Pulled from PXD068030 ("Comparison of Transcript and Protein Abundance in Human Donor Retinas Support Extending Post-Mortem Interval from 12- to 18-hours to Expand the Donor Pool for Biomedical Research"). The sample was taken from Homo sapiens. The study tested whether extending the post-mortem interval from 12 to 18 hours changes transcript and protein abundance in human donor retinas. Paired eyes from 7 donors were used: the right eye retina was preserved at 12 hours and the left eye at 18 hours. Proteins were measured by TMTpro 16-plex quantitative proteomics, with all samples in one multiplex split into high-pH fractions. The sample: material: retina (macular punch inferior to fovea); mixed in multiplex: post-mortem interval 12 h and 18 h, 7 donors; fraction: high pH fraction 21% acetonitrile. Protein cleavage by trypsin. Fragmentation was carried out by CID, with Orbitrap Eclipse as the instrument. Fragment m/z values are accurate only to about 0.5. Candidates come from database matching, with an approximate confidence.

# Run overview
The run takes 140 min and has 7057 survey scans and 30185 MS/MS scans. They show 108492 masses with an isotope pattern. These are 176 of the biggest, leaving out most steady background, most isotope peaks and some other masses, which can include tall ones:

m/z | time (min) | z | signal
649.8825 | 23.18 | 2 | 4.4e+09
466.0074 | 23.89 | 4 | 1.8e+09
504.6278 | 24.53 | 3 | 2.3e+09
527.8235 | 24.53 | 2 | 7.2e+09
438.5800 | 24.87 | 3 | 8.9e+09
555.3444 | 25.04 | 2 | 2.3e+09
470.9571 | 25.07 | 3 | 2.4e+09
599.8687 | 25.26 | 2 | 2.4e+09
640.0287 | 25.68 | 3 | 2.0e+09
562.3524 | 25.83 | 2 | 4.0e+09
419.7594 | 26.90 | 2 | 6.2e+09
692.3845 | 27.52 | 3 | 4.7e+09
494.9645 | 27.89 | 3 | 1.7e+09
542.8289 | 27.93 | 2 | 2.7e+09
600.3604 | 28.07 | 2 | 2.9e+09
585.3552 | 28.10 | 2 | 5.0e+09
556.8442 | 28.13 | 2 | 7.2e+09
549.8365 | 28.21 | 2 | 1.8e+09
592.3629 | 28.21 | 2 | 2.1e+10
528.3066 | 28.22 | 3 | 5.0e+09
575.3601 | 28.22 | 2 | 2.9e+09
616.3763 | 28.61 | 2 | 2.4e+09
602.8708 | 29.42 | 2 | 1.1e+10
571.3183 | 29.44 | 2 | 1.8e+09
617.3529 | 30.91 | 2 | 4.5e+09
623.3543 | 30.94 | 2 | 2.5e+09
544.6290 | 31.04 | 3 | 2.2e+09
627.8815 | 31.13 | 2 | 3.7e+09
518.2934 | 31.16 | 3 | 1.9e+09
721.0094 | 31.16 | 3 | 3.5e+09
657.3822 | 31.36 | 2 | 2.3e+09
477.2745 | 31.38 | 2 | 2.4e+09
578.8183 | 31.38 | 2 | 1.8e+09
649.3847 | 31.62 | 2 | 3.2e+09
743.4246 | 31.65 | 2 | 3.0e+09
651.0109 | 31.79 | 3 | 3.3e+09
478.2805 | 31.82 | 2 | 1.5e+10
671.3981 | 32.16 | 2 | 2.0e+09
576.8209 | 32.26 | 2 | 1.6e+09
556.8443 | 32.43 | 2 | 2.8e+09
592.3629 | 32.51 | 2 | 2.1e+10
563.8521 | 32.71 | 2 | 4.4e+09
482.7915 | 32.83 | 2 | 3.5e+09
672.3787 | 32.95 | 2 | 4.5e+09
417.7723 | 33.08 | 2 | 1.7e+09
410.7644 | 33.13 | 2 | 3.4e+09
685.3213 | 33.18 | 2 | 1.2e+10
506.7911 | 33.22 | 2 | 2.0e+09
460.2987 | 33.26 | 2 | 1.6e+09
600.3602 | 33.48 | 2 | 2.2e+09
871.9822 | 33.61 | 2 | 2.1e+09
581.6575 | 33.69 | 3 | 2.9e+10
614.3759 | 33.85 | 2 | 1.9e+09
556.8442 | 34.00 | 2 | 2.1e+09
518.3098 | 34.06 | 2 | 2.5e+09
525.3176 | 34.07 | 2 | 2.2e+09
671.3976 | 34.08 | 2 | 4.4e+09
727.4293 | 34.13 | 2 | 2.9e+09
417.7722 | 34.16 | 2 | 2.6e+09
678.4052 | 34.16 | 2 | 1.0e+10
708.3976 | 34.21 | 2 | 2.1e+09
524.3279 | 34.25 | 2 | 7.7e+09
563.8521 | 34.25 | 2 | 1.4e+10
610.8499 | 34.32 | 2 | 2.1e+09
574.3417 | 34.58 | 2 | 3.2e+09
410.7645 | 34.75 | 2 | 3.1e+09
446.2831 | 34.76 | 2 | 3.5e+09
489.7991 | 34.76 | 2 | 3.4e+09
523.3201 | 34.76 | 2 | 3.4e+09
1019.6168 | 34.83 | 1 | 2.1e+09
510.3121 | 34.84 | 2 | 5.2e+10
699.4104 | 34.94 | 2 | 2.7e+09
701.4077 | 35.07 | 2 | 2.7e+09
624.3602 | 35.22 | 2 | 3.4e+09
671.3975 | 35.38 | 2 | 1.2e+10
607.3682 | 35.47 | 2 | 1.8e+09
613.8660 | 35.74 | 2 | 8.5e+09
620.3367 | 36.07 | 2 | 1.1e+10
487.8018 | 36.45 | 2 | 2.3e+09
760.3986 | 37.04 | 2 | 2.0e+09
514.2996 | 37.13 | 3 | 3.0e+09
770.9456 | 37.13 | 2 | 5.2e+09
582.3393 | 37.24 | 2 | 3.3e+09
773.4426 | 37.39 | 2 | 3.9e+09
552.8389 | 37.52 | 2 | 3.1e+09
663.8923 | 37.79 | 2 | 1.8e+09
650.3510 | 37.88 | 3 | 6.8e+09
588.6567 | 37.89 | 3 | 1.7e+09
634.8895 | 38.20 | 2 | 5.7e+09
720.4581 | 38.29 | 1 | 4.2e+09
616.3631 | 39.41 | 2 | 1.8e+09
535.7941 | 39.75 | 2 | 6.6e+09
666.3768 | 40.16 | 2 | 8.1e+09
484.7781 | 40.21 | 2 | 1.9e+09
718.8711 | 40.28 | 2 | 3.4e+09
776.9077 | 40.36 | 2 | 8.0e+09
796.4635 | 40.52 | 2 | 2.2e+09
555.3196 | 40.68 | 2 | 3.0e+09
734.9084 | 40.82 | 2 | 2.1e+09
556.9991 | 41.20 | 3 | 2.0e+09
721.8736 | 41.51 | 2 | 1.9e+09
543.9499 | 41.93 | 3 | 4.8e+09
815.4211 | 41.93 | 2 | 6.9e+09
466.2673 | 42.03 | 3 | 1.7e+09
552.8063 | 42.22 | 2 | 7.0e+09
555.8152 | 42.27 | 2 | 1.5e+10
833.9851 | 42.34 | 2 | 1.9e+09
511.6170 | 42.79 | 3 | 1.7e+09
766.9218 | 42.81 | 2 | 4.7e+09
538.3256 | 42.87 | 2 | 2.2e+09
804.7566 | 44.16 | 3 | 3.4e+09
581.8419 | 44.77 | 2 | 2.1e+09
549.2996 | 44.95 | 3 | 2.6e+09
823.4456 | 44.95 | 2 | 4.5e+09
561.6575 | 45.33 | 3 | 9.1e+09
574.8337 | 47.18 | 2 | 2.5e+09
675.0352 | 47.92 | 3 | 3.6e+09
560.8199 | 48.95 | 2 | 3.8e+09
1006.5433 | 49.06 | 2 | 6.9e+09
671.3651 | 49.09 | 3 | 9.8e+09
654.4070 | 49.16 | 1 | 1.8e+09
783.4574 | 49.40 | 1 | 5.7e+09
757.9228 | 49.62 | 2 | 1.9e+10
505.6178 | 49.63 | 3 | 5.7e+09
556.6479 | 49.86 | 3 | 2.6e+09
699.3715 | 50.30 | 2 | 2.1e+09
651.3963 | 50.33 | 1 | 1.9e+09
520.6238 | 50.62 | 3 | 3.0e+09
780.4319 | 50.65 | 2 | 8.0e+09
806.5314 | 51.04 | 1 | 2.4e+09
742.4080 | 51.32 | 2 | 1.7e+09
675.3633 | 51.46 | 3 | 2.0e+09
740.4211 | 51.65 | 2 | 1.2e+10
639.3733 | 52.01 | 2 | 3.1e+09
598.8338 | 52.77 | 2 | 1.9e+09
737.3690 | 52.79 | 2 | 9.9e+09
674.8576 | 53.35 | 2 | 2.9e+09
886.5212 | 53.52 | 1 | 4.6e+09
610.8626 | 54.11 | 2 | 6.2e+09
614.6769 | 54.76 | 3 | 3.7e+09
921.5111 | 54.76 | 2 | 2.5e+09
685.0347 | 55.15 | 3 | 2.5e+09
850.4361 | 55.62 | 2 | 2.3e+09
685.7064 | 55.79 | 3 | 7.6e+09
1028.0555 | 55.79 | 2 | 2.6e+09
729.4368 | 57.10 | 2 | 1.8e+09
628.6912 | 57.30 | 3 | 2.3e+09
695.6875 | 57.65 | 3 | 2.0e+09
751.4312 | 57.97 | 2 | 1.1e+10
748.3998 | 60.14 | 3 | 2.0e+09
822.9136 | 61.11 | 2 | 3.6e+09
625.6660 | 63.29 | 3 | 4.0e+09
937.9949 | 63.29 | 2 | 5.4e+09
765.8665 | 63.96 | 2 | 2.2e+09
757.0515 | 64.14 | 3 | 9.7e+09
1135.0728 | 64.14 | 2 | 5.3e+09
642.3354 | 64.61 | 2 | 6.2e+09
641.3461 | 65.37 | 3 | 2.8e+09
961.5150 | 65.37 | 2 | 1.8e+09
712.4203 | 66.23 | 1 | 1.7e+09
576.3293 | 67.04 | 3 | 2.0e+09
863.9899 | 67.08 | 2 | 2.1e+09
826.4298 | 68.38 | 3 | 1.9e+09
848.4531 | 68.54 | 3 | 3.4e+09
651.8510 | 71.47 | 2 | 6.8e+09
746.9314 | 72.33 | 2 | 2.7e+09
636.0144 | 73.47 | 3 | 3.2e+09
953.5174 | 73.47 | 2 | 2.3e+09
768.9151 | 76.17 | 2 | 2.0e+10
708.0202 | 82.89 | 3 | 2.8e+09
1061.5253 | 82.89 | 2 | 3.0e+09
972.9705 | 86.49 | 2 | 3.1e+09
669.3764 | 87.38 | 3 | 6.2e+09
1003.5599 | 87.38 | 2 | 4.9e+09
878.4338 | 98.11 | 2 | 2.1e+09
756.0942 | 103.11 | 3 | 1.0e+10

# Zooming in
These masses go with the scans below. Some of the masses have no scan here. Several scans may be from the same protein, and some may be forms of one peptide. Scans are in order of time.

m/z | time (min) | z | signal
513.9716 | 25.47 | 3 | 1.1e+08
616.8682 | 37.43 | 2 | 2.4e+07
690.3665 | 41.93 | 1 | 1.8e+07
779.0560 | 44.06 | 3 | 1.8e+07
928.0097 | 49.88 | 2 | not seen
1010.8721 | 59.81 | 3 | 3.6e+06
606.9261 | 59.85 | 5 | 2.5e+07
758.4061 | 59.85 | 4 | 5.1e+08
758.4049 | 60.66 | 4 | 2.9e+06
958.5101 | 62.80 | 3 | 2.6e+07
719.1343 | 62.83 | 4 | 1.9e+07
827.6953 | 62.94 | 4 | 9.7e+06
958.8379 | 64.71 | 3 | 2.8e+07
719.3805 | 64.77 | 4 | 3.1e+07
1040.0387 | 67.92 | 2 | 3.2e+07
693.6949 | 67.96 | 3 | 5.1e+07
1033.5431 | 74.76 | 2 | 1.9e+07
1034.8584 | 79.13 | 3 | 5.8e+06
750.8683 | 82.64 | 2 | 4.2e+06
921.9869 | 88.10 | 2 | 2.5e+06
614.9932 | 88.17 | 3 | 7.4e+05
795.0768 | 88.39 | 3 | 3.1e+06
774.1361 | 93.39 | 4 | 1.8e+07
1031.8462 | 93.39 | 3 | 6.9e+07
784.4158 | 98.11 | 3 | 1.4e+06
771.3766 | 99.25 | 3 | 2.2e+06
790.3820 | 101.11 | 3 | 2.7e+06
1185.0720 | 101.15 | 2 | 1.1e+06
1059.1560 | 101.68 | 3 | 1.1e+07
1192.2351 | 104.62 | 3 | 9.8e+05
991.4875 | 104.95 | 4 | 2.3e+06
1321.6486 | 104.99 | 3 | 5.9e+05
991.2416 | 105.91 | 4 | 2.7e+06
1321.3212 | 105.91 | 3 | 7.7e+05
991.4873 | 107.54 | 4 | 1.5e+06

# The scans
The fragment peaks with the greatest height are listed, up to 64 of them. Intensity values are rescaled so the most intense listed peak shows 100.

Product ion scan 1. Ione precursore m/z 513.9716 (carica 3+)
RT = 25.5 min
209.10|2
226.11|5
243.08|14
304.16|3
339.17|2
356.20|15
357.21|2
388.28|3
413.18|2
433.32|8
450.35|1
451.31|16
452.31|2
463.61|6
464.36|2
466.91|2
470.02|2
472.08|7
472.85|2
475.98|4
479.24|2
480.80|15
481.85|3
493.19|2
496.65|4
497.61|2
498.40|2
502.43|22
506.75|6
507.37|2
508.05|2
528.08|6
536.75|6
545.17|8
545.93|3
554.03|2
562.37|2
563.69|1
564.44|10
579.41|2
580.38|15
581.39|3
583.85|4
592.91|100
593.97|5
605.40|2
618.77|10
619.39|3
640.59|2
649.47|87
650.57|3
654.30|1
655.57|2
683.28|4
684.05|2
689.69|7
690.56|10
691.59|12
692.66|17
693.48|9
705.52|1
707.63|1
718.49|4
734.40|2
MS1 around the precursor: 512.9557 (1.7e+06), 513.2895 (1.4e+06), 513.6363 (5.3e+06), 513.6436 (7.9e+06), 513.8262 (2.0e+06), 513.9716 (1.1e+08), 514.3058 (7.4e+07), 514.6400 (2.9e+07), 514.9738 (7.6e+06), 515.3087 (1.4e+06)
First choice: NQIGDK(tmtpro)EK(tmtpro) (0.99)
Peak identities: 243.08: b2 | 356.20: b3 | 357.21: b3 13C | 433.32: y1-H2O or y6 3+ | 451.31: y1 | 452.31: y1 13C | 480.80: b6 2+ | 564.44: y4 2+ | 580.38: y2 | 581.39: y2 13C | 592.91: y5 2+ | 649.47: y6 2+

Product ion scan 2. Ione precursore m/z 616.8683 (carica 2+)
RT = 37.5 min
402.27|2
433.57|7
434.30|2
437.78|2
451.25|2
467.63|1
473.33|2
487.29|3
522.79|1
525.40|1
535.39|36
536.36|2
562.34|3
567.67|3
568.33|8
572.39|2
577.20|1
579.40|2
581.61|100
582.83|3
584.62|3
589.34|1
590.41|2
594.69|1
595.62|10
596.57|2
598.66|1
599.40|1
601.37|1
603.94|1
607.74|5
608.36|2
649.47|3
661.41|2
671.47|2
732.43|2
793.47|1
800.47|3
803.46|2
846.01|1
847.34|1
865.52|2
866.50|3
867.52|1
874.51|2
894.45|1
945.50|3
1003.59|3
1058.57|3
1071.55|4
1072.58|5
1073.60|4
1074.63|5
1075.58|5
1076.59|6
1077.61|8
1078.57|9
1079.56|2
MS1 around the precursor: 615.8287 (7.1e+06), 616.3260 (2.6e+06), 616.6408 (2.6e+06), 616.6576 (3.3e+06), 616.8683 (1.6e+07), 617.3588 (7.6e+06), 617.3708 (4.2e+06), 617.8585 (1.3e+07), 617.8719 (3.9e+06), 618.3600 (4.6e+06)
First choice: (tmtpro)-QEVAAAALR (0.90)
Peak identities: 562.34: b2 | 671.47: y7 | 732.43: b4 | 800.47: y8 | 945.50: b7 | 1058.57: b8

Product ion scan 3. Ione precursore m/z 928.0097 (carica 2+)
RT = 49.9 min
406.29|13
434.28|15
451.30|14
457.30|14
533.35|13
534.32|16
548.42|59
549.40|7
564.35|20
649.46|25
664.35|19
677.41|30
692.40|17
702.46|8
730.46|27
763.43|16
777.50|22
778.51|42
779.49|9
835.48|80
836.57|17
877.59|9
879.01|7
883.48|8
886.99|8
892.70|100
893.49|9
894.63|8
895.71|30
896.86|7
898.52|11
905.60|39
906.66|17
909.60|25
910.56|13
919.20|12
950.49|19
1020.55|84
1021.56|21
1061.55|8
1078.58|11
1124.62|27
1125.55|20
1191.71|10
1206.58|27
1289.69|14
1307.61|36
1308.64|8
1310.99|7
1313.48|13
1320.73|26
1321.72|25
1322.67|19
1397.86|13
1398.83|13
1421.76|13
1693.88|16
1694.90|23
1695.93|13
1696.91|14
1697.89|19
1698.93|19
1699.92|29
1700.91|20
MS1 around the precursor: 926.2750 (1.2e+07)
First choice: (tmtpro)-EVMLQN(deam)GETPK(tmtpro) (0.99)
Peak identities: 406.29: a1 | 434.28: b1 | 451.30: y1 | 533.35: b2 | 548.42: y2 | 549.40: y2 13C | 649.46: y3 | 664.35: b3 | 702.46: y10-H2O 2+ | 777.50: b4 | 778.51: y4 | 779.49: y4 13C | 835.48: y5 | 836.57: y5 13C | 905.60: b5 | 906.66: b5 13C | 919.20: parent-H2O 2+ | 950.49: y6 | 1020.55: b6 | 1021.56: b6 13C | 1061.55: y7-NH3 | 1078.58: y7 | 1191.71: y8 | 1206.58: b8 | 1289.69: b9-H2O | 1307.61: b9 | 1308.64: b9 13C | 1322.67: y9 | 1421.76: y10

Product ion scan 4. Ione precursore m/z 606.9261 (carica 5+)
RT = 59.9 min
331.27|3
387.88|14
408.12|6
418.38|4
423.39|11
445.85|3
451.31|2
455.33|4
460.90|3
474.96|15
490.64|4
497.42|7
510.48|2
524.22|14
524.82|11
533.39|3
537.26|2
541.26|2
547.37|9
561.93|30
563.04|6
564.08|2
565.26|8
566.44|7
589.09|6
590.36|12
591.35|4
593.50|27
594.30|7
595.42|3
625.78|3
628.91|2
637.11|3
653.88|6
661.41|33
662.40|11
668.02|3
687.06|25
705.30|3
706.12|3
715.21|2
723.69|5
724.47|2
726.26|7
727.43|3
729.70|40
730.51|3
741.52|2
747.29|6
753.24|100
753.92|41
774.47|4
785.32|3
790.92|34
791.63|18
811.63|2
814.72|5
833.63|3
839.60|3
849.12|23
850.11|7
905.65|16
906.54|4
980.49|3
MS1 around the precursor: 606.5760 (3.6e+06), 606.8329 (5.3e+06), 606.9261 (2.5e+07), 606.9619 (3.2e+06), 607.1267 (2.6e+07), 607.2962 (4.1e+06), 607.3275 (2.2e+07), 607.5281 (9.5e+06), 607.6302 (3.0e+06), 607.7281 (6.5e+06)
First choice: (tmtpro)-DLGALAQVHAEN(deam)GDIVEEEQK(tmtpro)R (0.95)
Peak identities: 387.88: b5 2+ | 423.39: b6 2+ | 533.39: b2 | 561.93: y6 2+ | 590.36: b3 | 591.35: b3 13C | 661.41: b4 | 662.40: b4 13C | 687.06: y15 3+ | 729.70: y16 3+ | 753.24: y17 3+ | 753.92: y10 2+ or b12-H2O 2+ | 774.47: b5 | 790.92: y18 3+ | 791.63: b13 2+ | 849.12: b14 2+ | 905.65: b15 2+

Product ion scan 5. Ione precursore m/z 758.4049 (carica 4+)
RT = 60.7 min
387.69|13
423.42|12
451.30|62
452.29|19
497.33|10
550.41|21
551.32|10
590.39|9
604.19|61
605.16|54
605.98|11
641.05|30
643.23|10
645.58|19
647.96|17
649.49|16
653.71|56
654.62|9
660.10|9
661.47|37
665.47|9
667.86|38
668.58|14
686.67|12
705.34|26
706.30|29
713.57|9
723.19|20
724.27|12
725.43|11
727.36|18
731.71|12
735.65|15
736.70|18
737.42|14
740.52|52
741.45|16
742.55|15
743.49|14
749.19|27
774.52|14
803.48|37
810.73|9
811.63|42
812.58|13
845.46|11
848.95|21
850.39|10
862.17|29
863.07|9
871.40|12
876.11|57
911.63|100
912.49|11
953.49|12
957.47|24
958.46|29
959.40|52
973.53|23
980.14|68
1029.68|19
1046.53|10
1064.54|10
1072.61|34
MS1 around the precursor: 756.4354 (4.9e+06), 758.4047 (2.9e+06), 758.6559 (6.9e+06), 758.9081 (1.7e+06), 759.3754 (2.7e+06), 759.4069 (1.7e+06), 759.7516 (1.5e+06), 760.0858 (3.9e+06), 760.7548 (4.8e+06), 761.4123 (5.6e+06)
Same neutral mass as scan 4, in a different charge state. The peaks in common include scan 4's b4, b5 and b14 2+.
First choice: (tmtpro)-DLGALAQVHAEN(deam)GDIVEEEQK(tmtpro)R (0.95)
Peak identities: 590.39: b3 or y2-NH3 | 641.05: b10 2+ | 653.71: y14 3+ | 661.47: b4 | 667.86: y8 2+ | 705.34: b11 2+ | 735.65: y3 | 774.52: b5 | 811.63: y11 2+ | 845.46: b6 | 848.95: b14 2+ | 876.11: y12 2+ | 911.63: y13 2+ | 973.53: b7 | 980.14: y14 2+ | 1029.68: y15 2+ | 1072.61: b8

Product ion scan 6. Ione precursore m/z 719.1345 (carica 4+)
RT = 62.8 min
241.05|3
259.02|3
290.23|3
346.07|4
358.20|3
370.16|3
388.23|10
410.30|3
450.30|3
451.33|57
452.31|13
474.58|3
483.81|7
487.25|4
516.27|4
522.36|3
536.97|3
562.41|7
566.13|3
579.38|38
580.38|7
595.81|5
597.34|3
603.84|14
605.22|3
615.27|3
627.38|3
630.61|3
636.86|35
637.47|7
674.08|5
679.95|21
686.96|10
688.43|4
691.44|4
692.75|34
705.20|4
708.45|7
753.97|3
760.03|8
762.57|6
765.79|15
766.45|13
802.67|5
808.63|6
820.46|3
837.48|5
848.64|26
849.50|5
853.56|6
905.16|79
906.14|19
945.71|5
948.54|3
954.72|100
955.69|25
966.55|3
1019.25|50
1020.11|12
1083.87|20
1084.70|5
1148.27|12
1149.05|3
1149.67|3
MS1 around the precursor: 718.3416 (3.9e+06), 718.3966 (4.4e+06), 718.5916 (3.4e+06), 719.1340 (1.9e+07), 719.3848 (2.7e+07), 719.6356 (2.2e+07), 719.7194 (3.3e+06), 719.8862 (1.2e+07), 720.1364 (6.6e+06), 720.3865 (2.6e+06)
First choice: (tmtpro)-DLGALAQVHAENGDIVEEEQK(tmtpro) (0.99)
Peak identities: 451.33: y1 | 452.31: y1 13C | 579.38: y2 | 580.38: y2 13C | 691.44: y3-NH3 | 708.45: y3 | 762.57: b12 2+ | 820.46: y4-NH3 | 837.48: y4 | 848.64: b14 2+ | 905.16: b15 2+ | 948.54: y5-H2O | 954.72: b16 2+ | 966.55: y5 | 1019.25: b17 2+ | 1083.87: b18 2+ | 1148.27: b19 2+

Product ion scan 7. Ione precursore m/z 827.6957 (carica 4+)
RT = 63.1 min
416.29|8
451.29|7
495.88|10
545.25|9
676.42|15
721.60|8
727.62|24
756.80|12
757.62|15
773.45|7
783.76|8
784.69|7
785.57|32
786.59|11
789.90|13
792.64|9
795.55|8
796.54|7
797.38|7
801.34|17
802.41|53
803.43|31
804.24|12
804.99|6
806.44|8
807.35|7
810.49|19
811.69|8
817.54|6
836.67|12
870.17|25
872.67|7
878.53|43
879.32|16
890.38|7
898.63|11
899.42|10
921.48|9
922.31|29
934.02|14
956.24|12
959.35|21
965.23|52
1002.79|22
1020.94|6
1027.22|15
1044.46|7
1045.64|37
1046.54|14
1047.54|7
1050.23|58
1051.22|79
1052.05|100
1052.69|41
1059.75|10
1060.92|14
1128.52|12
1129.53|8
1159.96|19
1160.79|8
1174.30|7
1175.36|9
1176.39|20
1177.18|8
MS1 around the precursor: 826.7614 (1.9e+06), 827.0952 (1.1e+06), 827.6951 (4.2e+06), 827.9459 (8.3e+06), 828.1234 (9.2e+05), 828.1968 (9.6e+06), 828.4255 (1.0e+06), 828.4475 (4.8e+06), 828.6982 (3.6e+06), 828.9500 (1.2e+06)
First choice: (tmtpro)-ELESARPQLLAPETALRPNDGAEELQR (0.99)
Peak identities: 416.29: y3 | 495.88: b6 2+ | 545.25: y4 | 676.42: b3 | 785.57: y14 2+ | 802.41: y7 | 803.43: y7 13C | 806.44: a5 | 870.17: b13 2+ | 878.53: y24 3+ | 898.63: y16 2+ | 921.48: y25 3+ | 934.02: y17 2+ | 956.24: b15 2+ | 965.23: b24 3+ | 1002.79: b25 3+ | 1045.64: b26 3+ | 1128.52: y10 | 1129.53: y10 13C | 1159.96: y21 2+

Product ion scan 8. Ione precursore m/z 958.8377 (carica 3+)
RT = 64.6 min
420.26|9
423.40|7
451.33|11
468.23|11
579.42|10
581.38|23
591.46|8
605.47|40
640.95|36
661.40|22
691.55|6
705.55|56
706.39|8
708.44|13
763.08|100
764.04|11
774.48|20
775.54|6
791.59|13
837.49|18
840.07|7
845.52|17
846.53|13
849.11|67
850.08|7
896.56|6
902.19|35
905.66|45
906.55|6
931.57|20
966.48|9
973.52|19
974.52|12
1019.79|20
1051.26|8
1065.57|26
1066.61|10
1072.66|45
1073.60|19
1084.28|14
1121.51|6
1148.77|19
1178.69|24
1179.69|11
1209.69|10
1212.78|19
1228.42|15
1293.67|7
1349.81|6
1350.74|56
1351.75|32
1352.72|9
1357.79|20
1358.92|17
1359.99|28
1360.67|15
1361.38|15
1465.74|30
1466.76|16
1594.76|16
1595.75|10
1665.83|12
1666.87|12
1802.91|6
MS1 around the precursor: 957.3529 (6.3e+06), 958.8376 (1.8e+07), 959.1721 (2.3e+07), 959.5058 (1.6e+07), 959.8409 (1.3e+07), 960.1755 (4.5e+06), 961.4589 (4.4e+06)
Compared with scan 6, the neutral mass is about 0.98 Da heavier. The peaks in common include scan 6's b14 2+, b15 2+, b18 2+, y1, y2, y3, y4 and y5.
First choice: (tmtpro)-DLGALAQVHAEN(deam)GDIVEEEQK(tmtpro) (0.98)
Peak identities: 420.26: b1 | 423.40: b6 2+ | 451.33: y1 | 579.42: y2 | 605.47: b9 2+ | 640.95: b10 2+ | 661.40: b4 | 691.55: y3-NH3 | 705.55: b11 2+ | 708.44: y3 | 763.08: b12 2+ | 774.48: b5 | 775.54: b5 13C | 791.59: b13 2+ | 837.49: y4 | 840.07: b14-H2O 2+ | 845.52: b6 | 849.11: b14 2+ | 896.56: b15-H2O 2+ | 902.19: y13 2+ | 905.66: b15 2+ | 966.48: y5 | 973.52: b7 | 974.52: b7 13C | 1019.79: b17 2+ | 1051.26: y16 2+ | 1065.57: y6 | 1066.61: y6 13C | 1072.66: b8 | 1073.60: b8 13C | 1084.28: b18 2+ | 1148.77: b19 2+ | 1178.69: y7 | 1179.69: y7 13C | 1209.69: b9 | 1212.78: b20 2+ | 1228.42: y20 2+ | 1293.67: y8 | 1350.74: y9 | 1351.75: y9 13C | 1465.74: y10 | 1466.76: y10 13C | 1594.76: y11 | 1595.75: y11 13C | 1665.83: y12 | 1666.87: y12 13C | 1802.91: y13

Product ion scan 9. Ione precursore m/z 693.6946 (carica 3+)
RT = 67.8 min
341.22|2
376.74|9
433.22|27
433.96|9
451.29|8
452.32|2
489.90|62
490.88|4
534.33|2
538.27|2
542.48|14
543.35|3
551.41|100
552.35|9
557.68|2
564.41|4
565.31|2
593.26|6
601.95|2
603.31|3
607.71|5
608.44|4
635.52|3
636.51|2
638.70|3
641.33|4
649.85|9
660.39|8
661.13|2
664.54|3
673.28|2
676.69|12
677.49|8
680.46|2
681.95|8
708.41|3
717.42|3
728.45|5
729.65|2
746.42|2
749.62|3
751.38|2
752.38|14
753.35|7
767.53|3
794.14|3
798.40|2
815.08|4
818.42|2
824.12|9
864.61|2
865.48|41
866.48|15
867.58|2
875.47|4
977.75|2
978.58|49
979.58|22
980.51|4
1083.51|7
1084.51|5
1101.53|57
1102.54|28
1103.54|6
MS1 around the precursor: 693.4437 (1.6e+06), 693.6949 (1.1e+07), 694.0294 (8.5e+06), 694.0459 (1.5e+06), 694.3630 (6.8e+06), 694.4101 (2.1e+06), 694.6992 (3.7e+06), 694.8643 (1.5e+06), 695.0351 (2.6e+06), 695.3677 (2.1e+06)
First choice: (tmtpro)-DNFALIPEGTNGIEER (0.99)
Peak identities: 376.74: b4 2+ | 433.22: y3 | 489.90: b6 2+ | 534.33: b2 | 542.48: y10-H2O 2+ | 551.41: y10 2+ | 603.31: y5 | 664.54: y12 2+ | 681.95: b10 2+ | 717.42: y6 | 752.38: b4 | 753.35: b4 13C | 767.53: b12 2+ | 818.42: y7 | 824.12: b13 2+ | 865.48: b5 | 866.48: b5 13C | 875.47: y8 | 978.58: b6 | 979.58: b6 13C | 1083.51: y10-H2O | 1101.53: y10 | 1102.54: y10 13C

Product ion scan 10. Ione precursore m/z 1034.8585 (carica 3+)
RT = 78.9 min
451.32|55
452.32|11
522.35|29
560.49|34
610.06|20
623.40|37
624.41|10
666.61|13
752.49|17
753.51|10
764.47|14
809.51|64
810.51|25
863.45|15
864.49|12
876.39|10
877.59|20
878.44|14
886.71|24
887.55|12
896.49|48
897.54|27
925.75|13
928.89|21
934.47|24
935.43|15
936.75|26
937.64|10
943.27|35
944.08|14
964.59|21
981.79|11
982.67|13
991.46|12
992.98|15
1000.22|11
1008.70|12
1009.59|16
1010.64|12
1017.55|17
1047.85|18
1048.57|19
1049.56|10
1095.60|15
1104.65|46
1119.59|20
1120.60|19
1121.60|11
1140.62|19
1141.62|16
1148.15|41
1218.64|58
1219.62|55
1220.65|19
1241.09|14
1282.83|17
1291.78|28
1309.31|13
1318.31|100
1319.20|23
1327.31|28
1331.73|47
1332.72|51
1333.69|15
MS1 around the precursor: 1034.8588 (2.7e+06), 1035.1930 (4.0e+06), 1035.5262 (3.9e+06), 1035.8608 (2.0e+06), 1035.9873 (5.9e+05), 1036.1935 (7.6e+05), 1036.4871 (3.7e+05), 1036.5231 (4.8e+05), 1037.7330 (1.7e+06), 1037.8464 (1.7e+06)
First choice: (tmtpro)-AEGSDVANAVLDGADC(cam)IMLSGETAK(tmtpro) (0.99)
Peak identities: 451.32: y1 | 452.32: y1 13C | 522.35: y2 | 560.49: b9 2+ | 623.40: y3 | 624.41: y3 13C | 752.49: y4 | 753.51: y4 13C | 764.47: b5 | 809.51: y5 | 810.51: y5 13C | 863.45: b6 | 886.71: y14 2+ | 896.49: y6 | 897.54: y6 13C | 925.75: b16 2+ | 934.47: b7 | 935.43: b7 13C | 943.27: y15 2+ | 992.98: y16 2+ | 1009.59: y7 | 1010.64: y7 13C | 1048.57: b8 | 1049.56: b8 13C | 1119.59: b9 | 1140.62: y8 | 1141.62: y8 13C | 1218.64: b10 | 1219.62: b10 13C | 1331.73: b11

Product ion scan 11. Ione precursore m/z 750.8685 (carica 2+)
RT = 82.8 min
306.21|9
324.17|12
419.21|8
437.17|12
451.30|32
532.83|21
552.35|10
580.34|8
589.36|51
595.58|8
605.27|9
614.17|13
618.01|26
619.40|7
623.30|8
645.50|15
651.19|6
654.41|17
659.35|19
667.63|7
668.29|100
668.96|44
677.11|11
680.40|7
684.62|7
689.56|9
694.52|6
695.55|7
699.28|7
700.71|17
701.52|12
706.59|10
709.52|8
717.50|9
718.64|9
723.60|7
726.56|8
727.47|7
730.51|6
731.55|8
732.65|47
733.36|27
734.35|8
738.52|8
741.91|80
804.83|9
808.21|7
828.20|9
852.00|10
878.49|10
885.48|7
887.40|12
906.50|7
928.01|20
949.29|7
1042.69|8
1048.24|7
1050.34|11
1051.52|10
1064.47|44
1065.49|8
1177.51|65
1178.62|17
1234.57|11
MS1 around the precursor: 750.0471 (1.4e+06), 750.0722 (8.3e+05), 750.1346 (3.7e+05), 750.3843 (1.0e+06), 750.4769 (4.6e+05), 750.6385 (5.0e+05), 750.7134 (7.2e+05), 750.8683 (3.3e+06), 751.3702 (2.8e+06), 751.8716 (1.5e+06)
First choice: (tmtpro)-QGDTGDWIGTF (0.99)
Peak identities: 306.21: y3-H2O | 324.17: y3 | 419.21: y4-H2O | 437.17: y4 | 605.27: b3 | 623.30: y5 | 741.91: parent-H2O 2+ | 1064.47: b7 | 1065.49: b7 13C | 1177.51: b8 | 1178.62: b8 13C | 1234.57: b9

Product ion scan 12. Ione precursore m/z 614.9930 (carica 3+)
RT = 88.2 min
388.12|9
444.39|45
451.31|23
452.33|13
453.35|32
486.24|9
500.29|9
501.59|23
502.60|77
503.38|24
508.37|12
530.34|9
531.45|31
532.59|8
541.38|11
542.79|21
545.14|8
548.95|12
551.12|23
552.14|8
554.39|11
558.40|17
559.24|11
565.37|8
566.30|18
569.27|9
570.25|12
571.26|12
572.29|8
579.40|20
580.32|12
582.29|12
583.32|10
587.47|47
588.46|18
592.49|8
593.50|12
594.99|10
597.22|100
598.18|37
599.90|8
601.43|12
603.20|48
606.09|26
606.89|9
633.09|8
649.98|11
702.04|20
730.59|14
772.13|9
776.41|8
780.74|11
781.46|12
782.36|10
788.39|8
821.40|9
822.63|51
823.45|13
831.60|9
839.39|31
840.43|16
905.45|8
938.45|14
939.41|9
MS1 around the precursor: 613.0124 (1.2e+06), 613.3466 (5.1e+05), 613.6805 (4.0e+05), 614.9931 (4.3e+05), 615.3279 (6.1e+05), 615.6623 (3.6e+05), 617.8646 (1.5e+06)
First choice: (tmtpro)-EDVGTVVGIDLGTTY (0.85)
Peak identities: 502.60: b7 2+ | 531.45: b8 2+ | 554.39: y5 | 702.04: b11 2+ | 730.59: b12 2+ | 788.39: b5-H2O | 822.63: b14-H2O 2+ | 831.60: b14 2+ | 839.39: y8 | 840.43: y8 13C | 905.45: b6 | 938.45: y9 | 939.41: y9 13C

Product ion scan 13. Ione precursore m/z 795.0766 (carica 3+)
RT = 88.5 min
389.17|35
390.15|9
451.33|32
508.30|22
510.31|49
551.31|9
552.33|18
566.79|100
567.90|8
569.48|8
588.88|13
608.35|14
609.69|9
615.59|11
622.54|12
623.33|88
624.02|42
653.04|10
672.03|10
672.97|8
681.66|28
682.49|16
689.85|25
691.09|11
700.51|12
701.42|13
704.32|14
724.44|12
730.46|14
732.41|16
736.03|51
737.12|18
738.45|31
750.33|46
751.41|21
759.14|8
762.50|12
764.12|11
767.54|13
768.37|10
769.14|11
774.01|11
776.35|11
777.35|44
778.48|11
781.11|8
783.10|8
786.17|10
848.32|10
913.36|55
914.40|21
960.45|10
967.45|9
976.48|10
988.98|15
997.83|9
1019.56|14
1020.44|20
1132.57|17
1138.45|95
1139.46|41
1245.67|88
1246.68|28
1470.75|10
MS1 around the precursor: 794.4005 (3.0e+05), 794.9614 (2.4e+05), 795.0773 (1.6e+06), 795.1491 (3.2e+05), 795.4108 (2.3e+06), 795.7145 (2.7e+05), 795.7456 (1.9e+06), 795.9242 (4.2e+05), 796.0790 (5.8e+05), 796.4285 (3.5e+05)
First choice: (tmtpro)-QEN(deam)GTLALLPGAPDPSQPLC(cam) (0.75) / (tmtpro)-Q(deam)ENGTLALLPGAPDPSQPLC(cam) (0.05)
The peaks do not settle the modification site.
Peak identities (first sequence): 389.17: y3 | 390.15: y3 13C | 510.31: b7 2+ | 566.79: b8 2+ | 672.03: b10 2+ | 700.51: b11 2+ | 701.42: y6 | 736.03: b12 2+ | 913.36: y8 | 914.40: y8 13C | 988.98: b17-H2O 2+ | 997.83: b17 2+ | 1019.56: b7 | 1132.57: b8 | 1138.45: y11 | 1139.46: y11 13C | 1245.67: b9 | 1246.68: b9 13C | 1470.75: b12

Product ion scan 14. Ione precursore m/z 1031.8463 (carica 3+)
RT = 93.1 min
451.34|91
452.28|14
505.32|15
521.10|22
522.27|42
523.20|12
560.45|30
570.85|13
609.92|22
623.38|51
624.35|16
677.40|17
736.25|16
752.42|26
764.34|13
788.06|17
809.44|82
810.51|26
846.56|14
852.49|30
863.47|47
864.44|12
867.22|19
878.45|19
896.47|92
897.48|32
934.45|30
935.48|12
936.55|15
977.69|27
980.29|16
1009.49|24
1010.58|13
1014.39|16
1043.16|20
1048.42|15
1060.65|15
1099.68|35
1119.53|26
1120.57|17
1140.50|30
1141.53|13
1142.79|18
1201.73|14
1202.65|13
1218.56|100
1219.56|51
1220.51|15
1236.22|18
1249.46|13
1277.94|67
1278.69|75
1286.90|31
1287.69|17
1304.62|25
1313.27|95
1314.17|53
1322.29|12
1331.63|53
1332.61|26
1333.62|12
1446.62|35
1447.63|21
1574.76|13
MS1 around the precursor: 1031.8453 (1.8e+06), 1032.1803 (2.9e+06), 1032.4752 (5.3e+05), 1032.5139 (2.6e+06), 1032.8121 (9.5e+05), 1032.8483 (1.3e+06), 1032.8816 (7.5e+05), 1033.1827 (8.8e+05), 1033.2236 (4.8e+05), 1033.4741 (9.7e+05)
Against scan 10, the neutral mass is about 9.04 Da lighter. Shared peaks include that scan's y1, y2, y3, y4, y5, y6, y7 and y8.
First choice: (tmtpro)-AEGSDVANAVLDGADC(triox)IMLSGETAK(tmtpro) (0.85)
Peak identities: 451.34: y1 | 452.28: y1 13C | 522.27: y2 | 523.20: y2 13C | 560.45: b9 2+ | 570.85: y8 2+ | 609.92: b10 2+ | 623.38: y3 | 624.35: y3 13C | 752.42: y4 | 764.34: b5 | 788.06: b14 2+ | 809.44: y5 | 810.51: y5 13C | 863.47: b6 | 864.44: b6 13C | 878.45: y6-H2O | 896.47: y6 | 897.48: y6 13C | 934.45: b7 | 935.48: b7 13C | 977.69: b17 2+ | 1009.49: y7 | 1010.58: y7 13C | 1043.16: b18 2+ | 1048.42: b8 | 1099.68: b19 2+ | 1119.53: b9 | 1120.57: b9 13C | 1140.50: y8 | 1141.53: y8 13C | 1218.56: b10 | 1219.56: b10 13C | 1236.22: b22 2+ | 1286.90: b23 2+ | 1313.27: b24-H2O 2+ | 1322.29: b24 2+ | 1331.63: b11 | 1332.61: b11 13C | 1446.62: b12 | 1447.63: b12 13C | 1574.76: b14

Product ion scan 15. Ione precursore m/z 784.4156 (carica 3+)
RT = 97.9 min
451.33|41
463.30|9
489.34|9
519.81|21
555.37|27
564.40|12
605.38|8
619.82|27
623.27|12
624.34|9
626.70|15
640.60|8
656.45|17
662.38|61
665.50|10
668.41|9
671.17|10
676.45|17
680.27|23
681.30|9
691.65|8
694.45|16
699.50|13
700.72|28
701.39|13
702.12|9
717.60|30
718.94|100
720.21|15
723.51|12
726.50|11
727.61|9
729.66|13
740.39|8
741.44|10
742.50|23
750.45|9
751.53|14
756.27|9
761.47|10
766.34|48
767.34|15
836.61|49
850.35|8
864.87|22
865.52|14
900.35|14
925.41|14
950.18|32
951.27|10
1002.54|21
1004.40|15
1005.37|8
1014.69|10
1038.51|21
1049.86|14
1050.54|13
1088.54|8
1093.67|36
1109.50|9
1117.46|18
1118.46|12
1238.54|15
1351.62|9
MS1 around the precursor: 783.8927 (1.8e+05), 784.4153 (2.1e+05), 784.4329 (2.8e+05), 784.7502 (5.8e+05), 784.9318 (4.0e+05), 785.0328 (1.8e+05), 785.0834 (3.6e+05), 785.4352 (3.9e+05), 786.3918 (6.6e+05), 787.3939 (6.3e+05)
First choice: (tmtpro)-LAPITSDPTEATAVGAVEASF (0.90)
Peak identities: 489.34: b2 | 605.38: y6-H2O | 623.27: y6 | 662.38: y7-H2O | 665.50: b10 2+ | 680.27: y7 | 681.30: y7 13C | 699.50: b4 | 751.53: b12 2+ | 836.61: b14 2+ | 850.35: y9 | 864.87: b15 2+ | 950.18: b17 2+ | 1002.54: b7 | 1014.69: b18 2+ | 1093.67: b20 2+

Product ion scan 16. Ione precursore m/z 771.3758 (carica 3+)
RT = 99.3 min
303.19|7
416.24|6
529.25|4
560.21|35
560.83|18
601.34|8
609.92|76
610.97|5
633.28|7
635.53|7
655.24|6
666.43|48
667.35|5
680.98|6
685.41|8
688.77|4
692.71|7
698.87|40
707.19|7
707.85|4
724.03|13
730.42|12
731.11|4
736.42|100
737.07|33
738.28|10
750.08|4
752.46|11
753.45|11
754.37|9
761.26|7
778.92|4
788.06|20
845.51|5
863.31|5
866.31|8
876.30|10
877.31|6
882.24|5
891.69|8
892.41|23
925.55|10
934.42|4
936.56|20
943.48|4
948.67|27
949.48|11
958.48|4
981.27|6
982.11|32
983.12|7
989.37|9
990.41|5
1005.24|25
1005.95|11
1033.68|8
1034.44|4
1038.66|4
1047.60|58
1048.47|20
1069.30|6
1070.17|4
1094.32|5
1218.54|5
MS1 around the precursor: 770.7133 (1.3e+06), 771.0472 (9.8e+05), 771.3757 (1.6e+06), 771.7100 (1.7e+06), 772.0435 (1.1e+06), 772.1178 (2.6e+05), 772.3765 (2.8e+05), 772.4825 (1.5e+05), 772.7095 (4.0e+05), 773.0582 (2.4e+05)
Compared with scan 10, this peptide measures about 790.45 Da lighter. Recurring here: that scan's b6, b7, b9 2+, b10 and b16 2+.
First choice: (tmtpro)-AEGSDVANAVLDGADC(cam)IMLS (0.90)
Peak identities: 560.21: b9 2+ | 609.92: b10 2+ | 666.43: b11 2+ | 724.03: b12 2+ | 752.46: b13 2+ | 778.92: b14-H2O 2+ | 788.06: b14 2+ | 863.31: b6 | 866.31: y8 | 925.55: b16 2+ | 934.42: b7 | 981.27: y9 | 982.11: b17 2+ | 1047.60: b18 2+ | 1218.54: b10

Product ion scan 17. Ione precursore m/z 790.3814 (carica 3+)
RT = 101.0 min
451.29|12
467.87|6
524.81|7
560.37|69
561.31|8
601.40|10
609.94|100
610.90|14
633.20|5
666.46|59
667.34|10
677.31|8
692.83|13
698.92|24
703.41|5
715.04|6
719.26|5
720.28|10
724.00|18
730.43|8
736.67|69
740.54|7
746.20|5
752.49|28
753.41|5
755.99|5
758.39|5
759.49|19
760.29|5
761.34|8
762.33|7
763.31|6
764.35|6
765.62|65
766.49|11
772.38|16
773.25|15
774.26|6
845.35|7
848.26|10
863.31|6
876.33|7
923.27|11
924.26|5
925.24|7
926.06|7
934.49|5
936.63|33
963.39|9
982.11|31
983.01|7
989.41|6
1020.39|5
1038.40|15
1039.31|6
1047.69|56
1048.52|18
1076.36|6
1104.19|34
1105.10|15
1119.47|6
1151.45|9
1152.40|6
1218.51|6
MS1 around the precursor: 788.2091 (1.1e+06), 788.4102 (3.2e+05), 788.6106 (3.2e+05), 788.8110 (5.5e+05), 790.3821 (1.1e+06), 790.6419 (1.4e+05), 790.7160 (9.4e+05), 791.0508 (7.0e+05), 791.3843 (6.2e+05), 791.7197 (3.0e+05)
Relative to scan 16, this peptide measures about 57.02 Da heavier. Recurring here: scan 16's b9 2+, b10, b10 2+, b11 2+, b12 2+, b13 2+, b17 2+ and b18 2+. Moved by the same mass: scan 16's y8 to 923.27 (y9 here), y9 to 1038.40 (y10 here).
First choice: (tmtpro)-AEGSDVANAVLDGADC(cam)IMLSG (0.90)
Peak identities: 560.37: b9 2+ | 609.94: b10 2+ | 666.46: b11 2+ | 724.00: b12 2+ | 752.49: b13 2+ | 848.26: y8-H2O | 863.31: b6 | 923.27: y9 | 924.26: y9 13C | 934.49: b7 | 982.11: b17 2+ | 1038.40: y10 | 1039.31: y10 13C | 1047.69: b18 2+ | 1104.19: b19 2+ | 1119.47: b9 | 1151.45: y11 | 1152.40: y11 13C | 1218.51: b10

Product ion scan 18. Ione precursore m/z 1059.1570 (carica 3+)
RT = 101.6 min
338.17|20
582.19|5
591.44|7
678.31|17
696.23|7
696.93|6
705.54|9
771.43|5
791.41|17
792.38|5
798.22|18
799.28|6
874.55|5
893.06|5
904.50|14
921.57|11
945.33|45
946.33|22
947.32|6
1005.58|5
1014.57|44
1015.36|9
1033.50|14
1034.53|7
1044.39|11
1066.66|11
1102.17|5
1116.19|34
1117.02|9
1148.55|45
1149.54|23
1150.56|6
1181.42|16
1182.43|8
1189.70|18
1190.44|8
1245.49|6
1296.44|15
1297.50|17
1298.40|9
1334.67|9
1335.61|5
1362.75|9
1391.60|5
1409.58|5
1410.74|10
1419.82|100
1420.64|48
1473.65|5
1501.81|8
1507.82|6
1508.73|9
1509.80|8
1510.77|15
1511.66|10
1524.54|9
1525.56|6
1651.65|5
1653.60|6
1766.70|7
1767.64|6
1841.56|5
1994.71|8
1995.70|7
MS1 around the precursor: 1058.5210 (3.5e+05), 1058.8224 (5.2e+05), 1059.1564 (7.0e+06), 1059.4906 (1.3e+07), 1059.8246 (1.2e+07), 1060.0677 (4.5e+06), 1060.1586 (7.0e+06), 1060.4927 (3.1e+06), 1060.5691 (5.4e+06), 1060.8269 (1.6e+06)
First choice: (tmtpro)-SSAQLLEDWGMEDIDHVFSEEDYR (0.99)
Peak identities: 338.17: y2 | 582.19: y4 | 591.44: y9 2+ | 678.31: b4 | 705.54: y11 2+ | 791.41: b5 | 792.38: b5 13C | 798.22: y6 | 799.28: y6 13C | 893.06: y14 2+ | 904.50: b6 | 921.57: y15 2+ | 945.33: y7 | 946.33: y7 13C | 1014.57: y16 2+ | 1033.50: b7 | 1034.53: b7 13C | 1044.39: y8 | 1066.66: b16 2+ | 1116.19: b17 2+ | 1148.55: b8 | 1149.54: b8 13C | 1181.42: y9 | 1182.43: y9 13C | 1189.70: b18 2+ | 1296.44: y10 | 1297.50: b20 2+ | 1334.67: b9 | 1335.61: b9 13C | 1409.58: y11 | 1410.74: b22-H2O 2+ | 1419.82: b22 2+ | 1524.54: y12 | 1525.56: y12 13C | 1651.65: b12 | 1653.60: y13 | 1841.56: y15

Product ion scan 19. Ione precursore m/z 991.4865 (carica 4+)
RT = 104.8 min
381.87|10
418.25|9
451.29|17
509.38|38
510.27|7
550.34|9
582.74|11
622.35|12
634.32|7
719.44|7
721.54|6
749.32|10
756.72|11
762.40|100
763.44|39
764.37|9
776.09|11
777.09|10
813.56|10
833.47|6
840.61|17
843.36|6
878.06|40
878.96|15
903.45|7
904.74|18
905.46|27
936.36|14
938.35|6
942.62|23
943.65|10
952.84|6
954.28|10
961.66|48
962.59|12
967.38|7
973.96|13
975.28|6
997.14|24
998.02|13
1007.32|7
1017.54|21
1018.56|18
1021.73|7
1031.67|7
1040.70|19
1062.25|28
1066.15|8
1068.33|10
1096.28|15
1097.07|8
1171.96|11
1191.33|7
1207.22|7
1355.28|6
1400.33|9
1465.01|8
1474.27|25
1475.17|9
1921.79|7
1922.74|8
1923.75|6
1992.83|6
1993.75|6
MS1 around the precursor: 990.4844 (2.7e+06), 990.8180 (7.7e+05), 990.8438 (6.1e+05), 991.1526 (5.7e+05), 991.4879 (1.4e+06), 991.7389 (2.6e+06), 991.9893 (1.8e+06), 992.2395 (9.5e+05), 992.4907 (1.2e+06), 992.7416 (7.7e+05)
First choice: (tmtpro)-IGFPETTEEELEEIASEN(deam)SDC(cam)IFPSAPDVK(tmtpro) (0.90)
Peak identities: 381.87: y4 2+ | 418.25: b1 | 451.29: y1 | 509.38: y7 2+ | 550.34: y2 | 582.74: y8 2+ | 622.35: b3 | 762.40: y4 | 763.44: y4 13C | 776.09: b11 2+ | 833.47: y5 | 840.61: b12 2+ | 878.06: y13 2+ | 903.45: y6-NH3 | 942.62: y14 2+ | 961.66: b14 2+ | 997.14: b15 2+ | 1017.54: y7 | 1021.73: y16 2+ | 1031.67: b16-H2O 2+ | 1040.70: b16 2+ | 1096.28: b17-H2O 2+ | 1207.22: y19 2+ | 1400.33: b22 2+ | 1921.79: b14 | 1922.74: b14 13C | 1992.83: b15 | 1993.75: b15 13C

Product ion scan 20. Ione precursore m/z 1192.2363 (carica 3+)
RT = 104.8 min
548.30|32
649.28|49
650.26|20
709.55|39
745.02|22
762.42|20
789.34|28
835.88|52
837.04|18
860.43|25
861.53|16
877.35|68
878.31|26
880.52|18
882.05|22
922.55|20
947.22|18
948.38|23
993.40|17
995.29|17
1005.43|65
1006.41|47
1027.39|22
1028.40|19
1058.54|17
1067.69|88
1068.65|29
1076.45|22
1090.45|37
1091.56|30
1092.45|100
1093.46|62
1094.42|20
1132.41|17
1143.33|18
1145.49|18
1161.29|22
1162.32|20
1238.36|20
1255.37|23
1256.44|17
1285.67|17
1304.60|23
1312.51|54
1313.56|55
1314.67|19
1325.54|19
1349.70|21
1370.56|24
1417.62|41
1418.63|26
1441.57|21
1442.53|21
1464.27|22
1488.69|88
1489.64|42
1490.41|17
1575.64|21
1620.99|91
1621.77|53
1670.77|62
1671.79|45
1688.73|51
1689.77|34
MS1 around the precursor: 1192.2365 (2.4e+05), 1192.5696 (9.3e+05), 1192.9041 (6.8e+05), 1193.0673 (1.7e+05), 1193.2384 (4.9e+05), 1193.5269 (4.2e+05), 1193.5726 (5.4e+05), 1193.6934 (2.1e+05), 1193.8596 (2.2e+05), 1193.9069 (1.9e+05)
First choice: (tmtpro)-ELELADDVDLASIAENMEGYSGADITNVC(cam)R (0.99)
Peak identities: 548.30: y4 | 649.28: y5 | 650.26: y5 13C | 762.42: y6 | 789.34: b4 | 860.43: b5 | 861.53: b5 13C | 877.35: y7 | 878.31: y7 13C | 880.52: b14 2+ | 948.38: y8 | 1005.43: y9 | 1006.41: y9 13C | 1058.54: b17-H2O 2+ | 1067.69: b17 2+ | 1090.45: b7 | 1091.56: b7 13C | 1092.45: y10 | 1093.46: y10 13C | 1132.41: b18 2+ | 1255.37: y11 | 1256.44: y11 13C | 1285.67: b21 2+ | 1304.60: b9 | 1312.51: y12 | 1349.70: b23 2+ | 1417.62: b10 | 1418.63: b10 13C | 1441.57: y13 | 1442.53: y13 13C | 1488.69: b11 | 1489.64: b11 13C | 1575.64: b12 | 1620.99: b28 2+ | 1670.77: b13-H2O | 1671.79: b13-H2O 13C | 1688.73: b13 | 1689.77: b13 13C

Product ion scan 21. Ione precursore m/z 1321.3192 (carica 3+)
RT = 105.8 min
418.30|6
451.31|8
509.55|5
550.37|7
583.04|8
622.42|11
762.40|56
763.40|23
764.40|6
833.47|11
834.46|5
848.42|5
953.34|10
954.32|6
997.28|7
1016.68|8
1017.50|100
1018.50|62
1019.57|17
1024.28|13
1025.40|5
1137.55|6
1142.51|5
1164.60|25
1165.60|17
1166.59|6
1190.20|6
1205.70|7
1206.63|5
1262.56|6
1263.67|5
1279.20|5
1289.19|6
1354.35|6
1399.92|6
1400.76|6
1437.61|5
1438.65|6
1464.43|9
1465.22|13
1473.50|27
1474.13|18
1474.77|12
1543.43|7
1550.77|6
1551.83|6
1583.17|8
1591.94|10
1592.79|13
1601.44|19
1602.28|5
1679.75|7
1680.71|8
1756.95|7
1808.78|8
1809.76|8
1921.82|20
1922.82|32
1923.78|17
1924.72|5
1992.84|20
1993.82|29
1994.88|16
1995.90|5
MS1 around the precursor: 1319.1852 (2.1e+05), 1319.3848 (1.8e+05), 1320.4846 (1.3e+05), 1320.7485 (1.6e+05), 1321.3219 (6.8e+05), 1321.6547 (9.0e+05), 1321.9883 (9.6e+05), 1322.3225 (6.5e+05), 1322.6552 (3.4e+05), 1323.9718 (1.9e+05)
Against scan 19, this peptide measures about 0.98 Da lighter. Recurring here: scan 19's b14, b15, y1, y2, y4, y5, y7 and y8 2+.
First choice: (tmtpro)-IGFPETTEEELEEIASENSDC(cam)IFPSAPDVK(tmtpro) (0.99)
Peak identities: 418.30: b1 | 451.31: y1 | 550.37: y2 | 583.04: y8 2+ | 622.42: b3 | 762.40: y4 | 763.40: y4 13C | 833.47: y5 | 834.46: y5 13C | 848.42: b5 | 1017.50: y7 | 1018.50: y7 13C | 1142.51: y18 2+ | 1164.60: y8 | 1165.60: y8 13C | 1205.70: b19 2+ | 1437.61: b10 | 1473.50: b23 2+ | 1550.77: b11 | 1551.83: b11 13C | 1591.94: b26-H2O 2+ | 1679.75: b12 | 1680.71: b12 13C | 1808.78: b13 | 1809.76: b13 13C | 1921.82: b14 | 1992.84: b15 | 1993.82: b15 13C

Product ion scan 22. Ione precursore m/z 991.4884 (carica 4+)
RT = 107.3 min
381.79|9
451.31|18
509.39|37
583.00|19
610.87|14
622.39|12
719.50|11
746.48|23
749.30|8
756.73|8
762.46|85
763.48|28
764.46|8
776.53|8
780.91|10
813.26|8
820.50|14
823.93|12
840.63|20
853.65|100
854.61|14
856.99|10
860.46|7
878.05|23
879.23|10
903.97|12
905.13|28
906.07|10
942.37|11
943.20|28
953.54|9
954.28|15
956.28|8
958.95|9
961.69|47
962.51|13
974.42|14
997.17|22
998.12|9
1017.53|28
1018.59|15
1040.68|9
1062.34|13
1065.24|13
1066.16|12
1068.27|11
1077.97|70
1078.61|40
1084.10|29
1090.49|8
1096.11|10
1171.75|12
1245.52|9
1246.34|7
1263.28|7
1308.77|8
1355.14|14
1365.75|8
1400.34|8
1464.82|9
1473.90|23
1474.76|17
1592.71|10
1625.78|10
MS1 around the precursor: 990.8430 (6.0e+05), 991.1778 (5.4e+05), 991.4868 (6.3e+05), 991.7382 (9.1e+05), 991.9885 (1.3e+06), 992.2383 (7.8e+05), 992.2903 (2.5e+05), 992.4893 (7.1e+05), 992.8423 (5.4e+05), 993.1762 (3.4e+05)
The same precursor as scan 19, but 3 min later. The peaks in common include that scan's b22 2+, y1, y4, y4 2+, y7, y7 2+, y8 2+ and y13 2+.
First choice: (tmtpro)-IGFPETTEEELEEIASEN(deam)SDC(cam)IFPSAPDVK(tmtpro) (0.85)
Peak identities: 381.79: y4 2+ | 451.31: y1 | 509.39: y7 2+ | 583.00: y8 2+ | 622.39: b3 | 719.50: b4 or y10 2+ | 762.46: y4 | 763.48: y4 13C | 820.50: y12 2+ or a5 | 878.05: y13 2+ | 961.69: b14 2+ | 997.17: b15 2+ | 1017.53: y7 | 1018.59: y7 13C | 1040.68: b16 2+ | 1077.97: y17 2+ | 1096.11: b17-H2O 2+ | 1308.77: b9 | 1400.34: b22 2+ | 1464.82: b23-H2O 2+ | 1473.90: b23 2+

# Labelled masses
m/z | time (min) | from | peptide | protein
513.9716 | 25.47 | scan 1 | NQIGDK(tmtpro)EK(tmtpro) | HSPA5
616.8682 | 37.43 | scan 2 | (tmtpro)-QEVAAAALR | SAMD11
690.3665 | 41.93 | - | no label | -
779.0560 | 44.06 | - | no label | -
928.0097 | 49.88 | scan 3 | (tmtpro)-EVMLQN(deam)GETPK(tmtpro) | CHD4
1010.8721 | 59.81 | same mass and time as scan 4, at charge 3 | (tmtpro)-DLGALAQVHAEN(deam)GDIVEEEQK(tmtpro)R | DPYSL4
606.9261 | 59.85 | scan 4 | (tmtpro)-DLGALAQVHAEN(deam)GDIVEEEQK(tmtpro)R | DPYSL4
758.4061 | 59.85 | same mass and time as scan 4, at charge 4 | (tmtpro)-DLGALAQVHAEN(deam)GDIVEEEQK(tmtpro)R | DPYSL4
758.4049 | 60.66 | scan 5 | (tmtpro)-DLGALAQVHAEN(deam)GDIVEEEQK(tmtpro)R | DPYSL4
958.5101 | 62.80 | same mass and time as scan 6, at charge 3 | (tmtpro)-DLGALAQVHAENGDIVEEEQK(tmtpro) | DPYSL4
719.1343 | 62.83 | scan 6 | (tmtpro)-DLGALAQVHAENGDIVEEEQK(tmtpro) | DPYSL4
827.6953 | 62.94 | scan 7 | (tmtpro)-ELESARPQLLAPETALRPNDGAEELQR | SAMD11
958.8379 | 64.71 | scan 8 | (tmtpro)-DLGALAQVHAEN(deam)GDIVEEEQK(tmtpro) | DPYSL4
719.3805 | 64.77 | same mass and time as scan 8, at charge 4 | (tmtpro)-DLGALAQVHAEN(deam)GDIVEEEQK(tmtpro) | DPYSL4
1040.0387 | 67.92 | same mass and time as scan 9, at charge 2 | (tmtpro)-DNFALIPEGTNGIEER | DPYSL4
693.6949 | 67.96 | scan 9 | (tmtpro)-DNFALIPEGTNGIEER | DPYSL4
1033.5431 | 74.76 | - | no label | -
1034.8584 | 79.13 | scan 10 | (tmtpro)-AEGSDVANAVLDGADC(cam)IMLSGETAK(tmtpro) | PKM
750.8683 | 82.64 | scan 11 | (tmtpro)-QGDTGDWIGTF | STRAP
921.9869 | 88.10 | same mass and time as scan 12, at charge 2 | (tmtpro)-EDVGTVVGIDLGTTY | HSPA5
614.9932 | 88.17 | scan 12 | (tmtpro)-EDVGTVVGIDLGTTY | HSPA5
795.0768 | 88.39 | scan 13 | (tmtpro)-QEN(deam)GTLALLPGAPDPSQPLC(cam) (uncertain) | SAMD11, if the peptide is right
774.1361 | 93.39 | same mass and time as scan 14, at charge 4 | (tmtpro)-AEGSDVANAVLDGADC(triox)IMLSGETAK(tmtpro) | PKM
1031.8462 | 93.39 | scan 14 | (tmtpro)-AEGSDVANAVLDGADC(triox)IMLSGETAK(tmtpro) | PKM
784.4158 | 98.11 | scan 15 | (tmtpro)-LAPITSDPTEATAVGAVEASF | PKM
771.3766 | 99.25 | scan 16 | (tmtpro)-AEGSDVANAVLDGADC(cam)IMLS | PKM
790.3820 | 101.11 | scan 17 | (tmtpro)-AEGSDVANAVLDGADC(cam)IMLSG | PKM
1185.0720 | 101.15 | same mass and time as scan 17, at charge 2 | (tmtpro)-AEGSDVANAVLDGADC(cam)IMLSG | PKM
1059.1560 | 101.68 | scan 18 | (tmtpro)-SSAQLLEDWGMEDIDHVFSEEDYR | CHD4
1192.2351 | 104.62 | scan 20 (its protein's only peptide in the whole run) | (tmtpro)-ELELADDVDLASIAENMEGYSGADITNVC(cam)R | KATNA1 (rests on one peptide)
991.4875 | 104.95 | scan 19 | (tmtpro)-IGFPETTEEELEEIASEN(deam)SDC(cam)IFPSAPDVK(tmtpro) | STRAP
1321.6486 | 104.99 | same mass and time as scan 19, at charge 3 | (tmtpro)-IGFPETTEEELEEIASEN(deam)SDC(cam)IFPSAPDVK(tmtpro) | STRAP
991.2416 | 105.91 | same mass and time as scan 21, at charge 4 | (tmtpro)-IGFPETTEEELEEIASENSDC(cam)IFPSAPDVK(tmtpro) | STRAP
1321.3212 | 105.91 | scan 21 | (tmtpro)-IGFPETTEEELEEIASENSDC(cam)IFPSAPDVK(tmtpro) | STRAP
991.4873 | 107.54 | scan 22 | (tmtpro)-IGFPETTEEELEEIASEN(deam)SDC(cam)IFPSAPDVK(tmtpro) | STRAP

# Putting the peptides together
- Scans 1 and 12: 2 peptides of Endoplasmic reticulum chaperone BiP (HSPA5, P11021). These scans cover residues 25-39 and 574-581 of its 654 residues.
- Scans 2 and 7: 2 peptides of Sterile alpha motif domain-containing protein 11 (SAMD11, Q96NU1). These scans cover residues 242-250 and 367-393 of its 681 residues. Scan 13 may belong here too.
- Scans 3 and 18: 2 peptides of Chromodomain-helicase-DNA-binding protein 4 (CHD4, Q14839). These scans cover residues 150-173 and 1671-1681 of its 1912 residues.
- Scans 4, 5, 6, 8 and 9: 3 peptides of Dihydropyrimidinase-related protein 4 (DPYSL4, O14531). These scans cover residues 190-211 and 346-361 of its 572 residues.
- Scans 10, 14, 15, 16 and 17: 4 peptides of Pyruvate kinase PKM (PKM, P14618). These scans cover residues 343-367 and 401-421 of its 531 residues.
- Scans 11, 19, 21 and 22: 2 peptides of Serine-threonine kinase receptor-associated protein (STRAP, Q9Y3F4). These scans cover residues 45-55 and 320-349 of its 350 residues.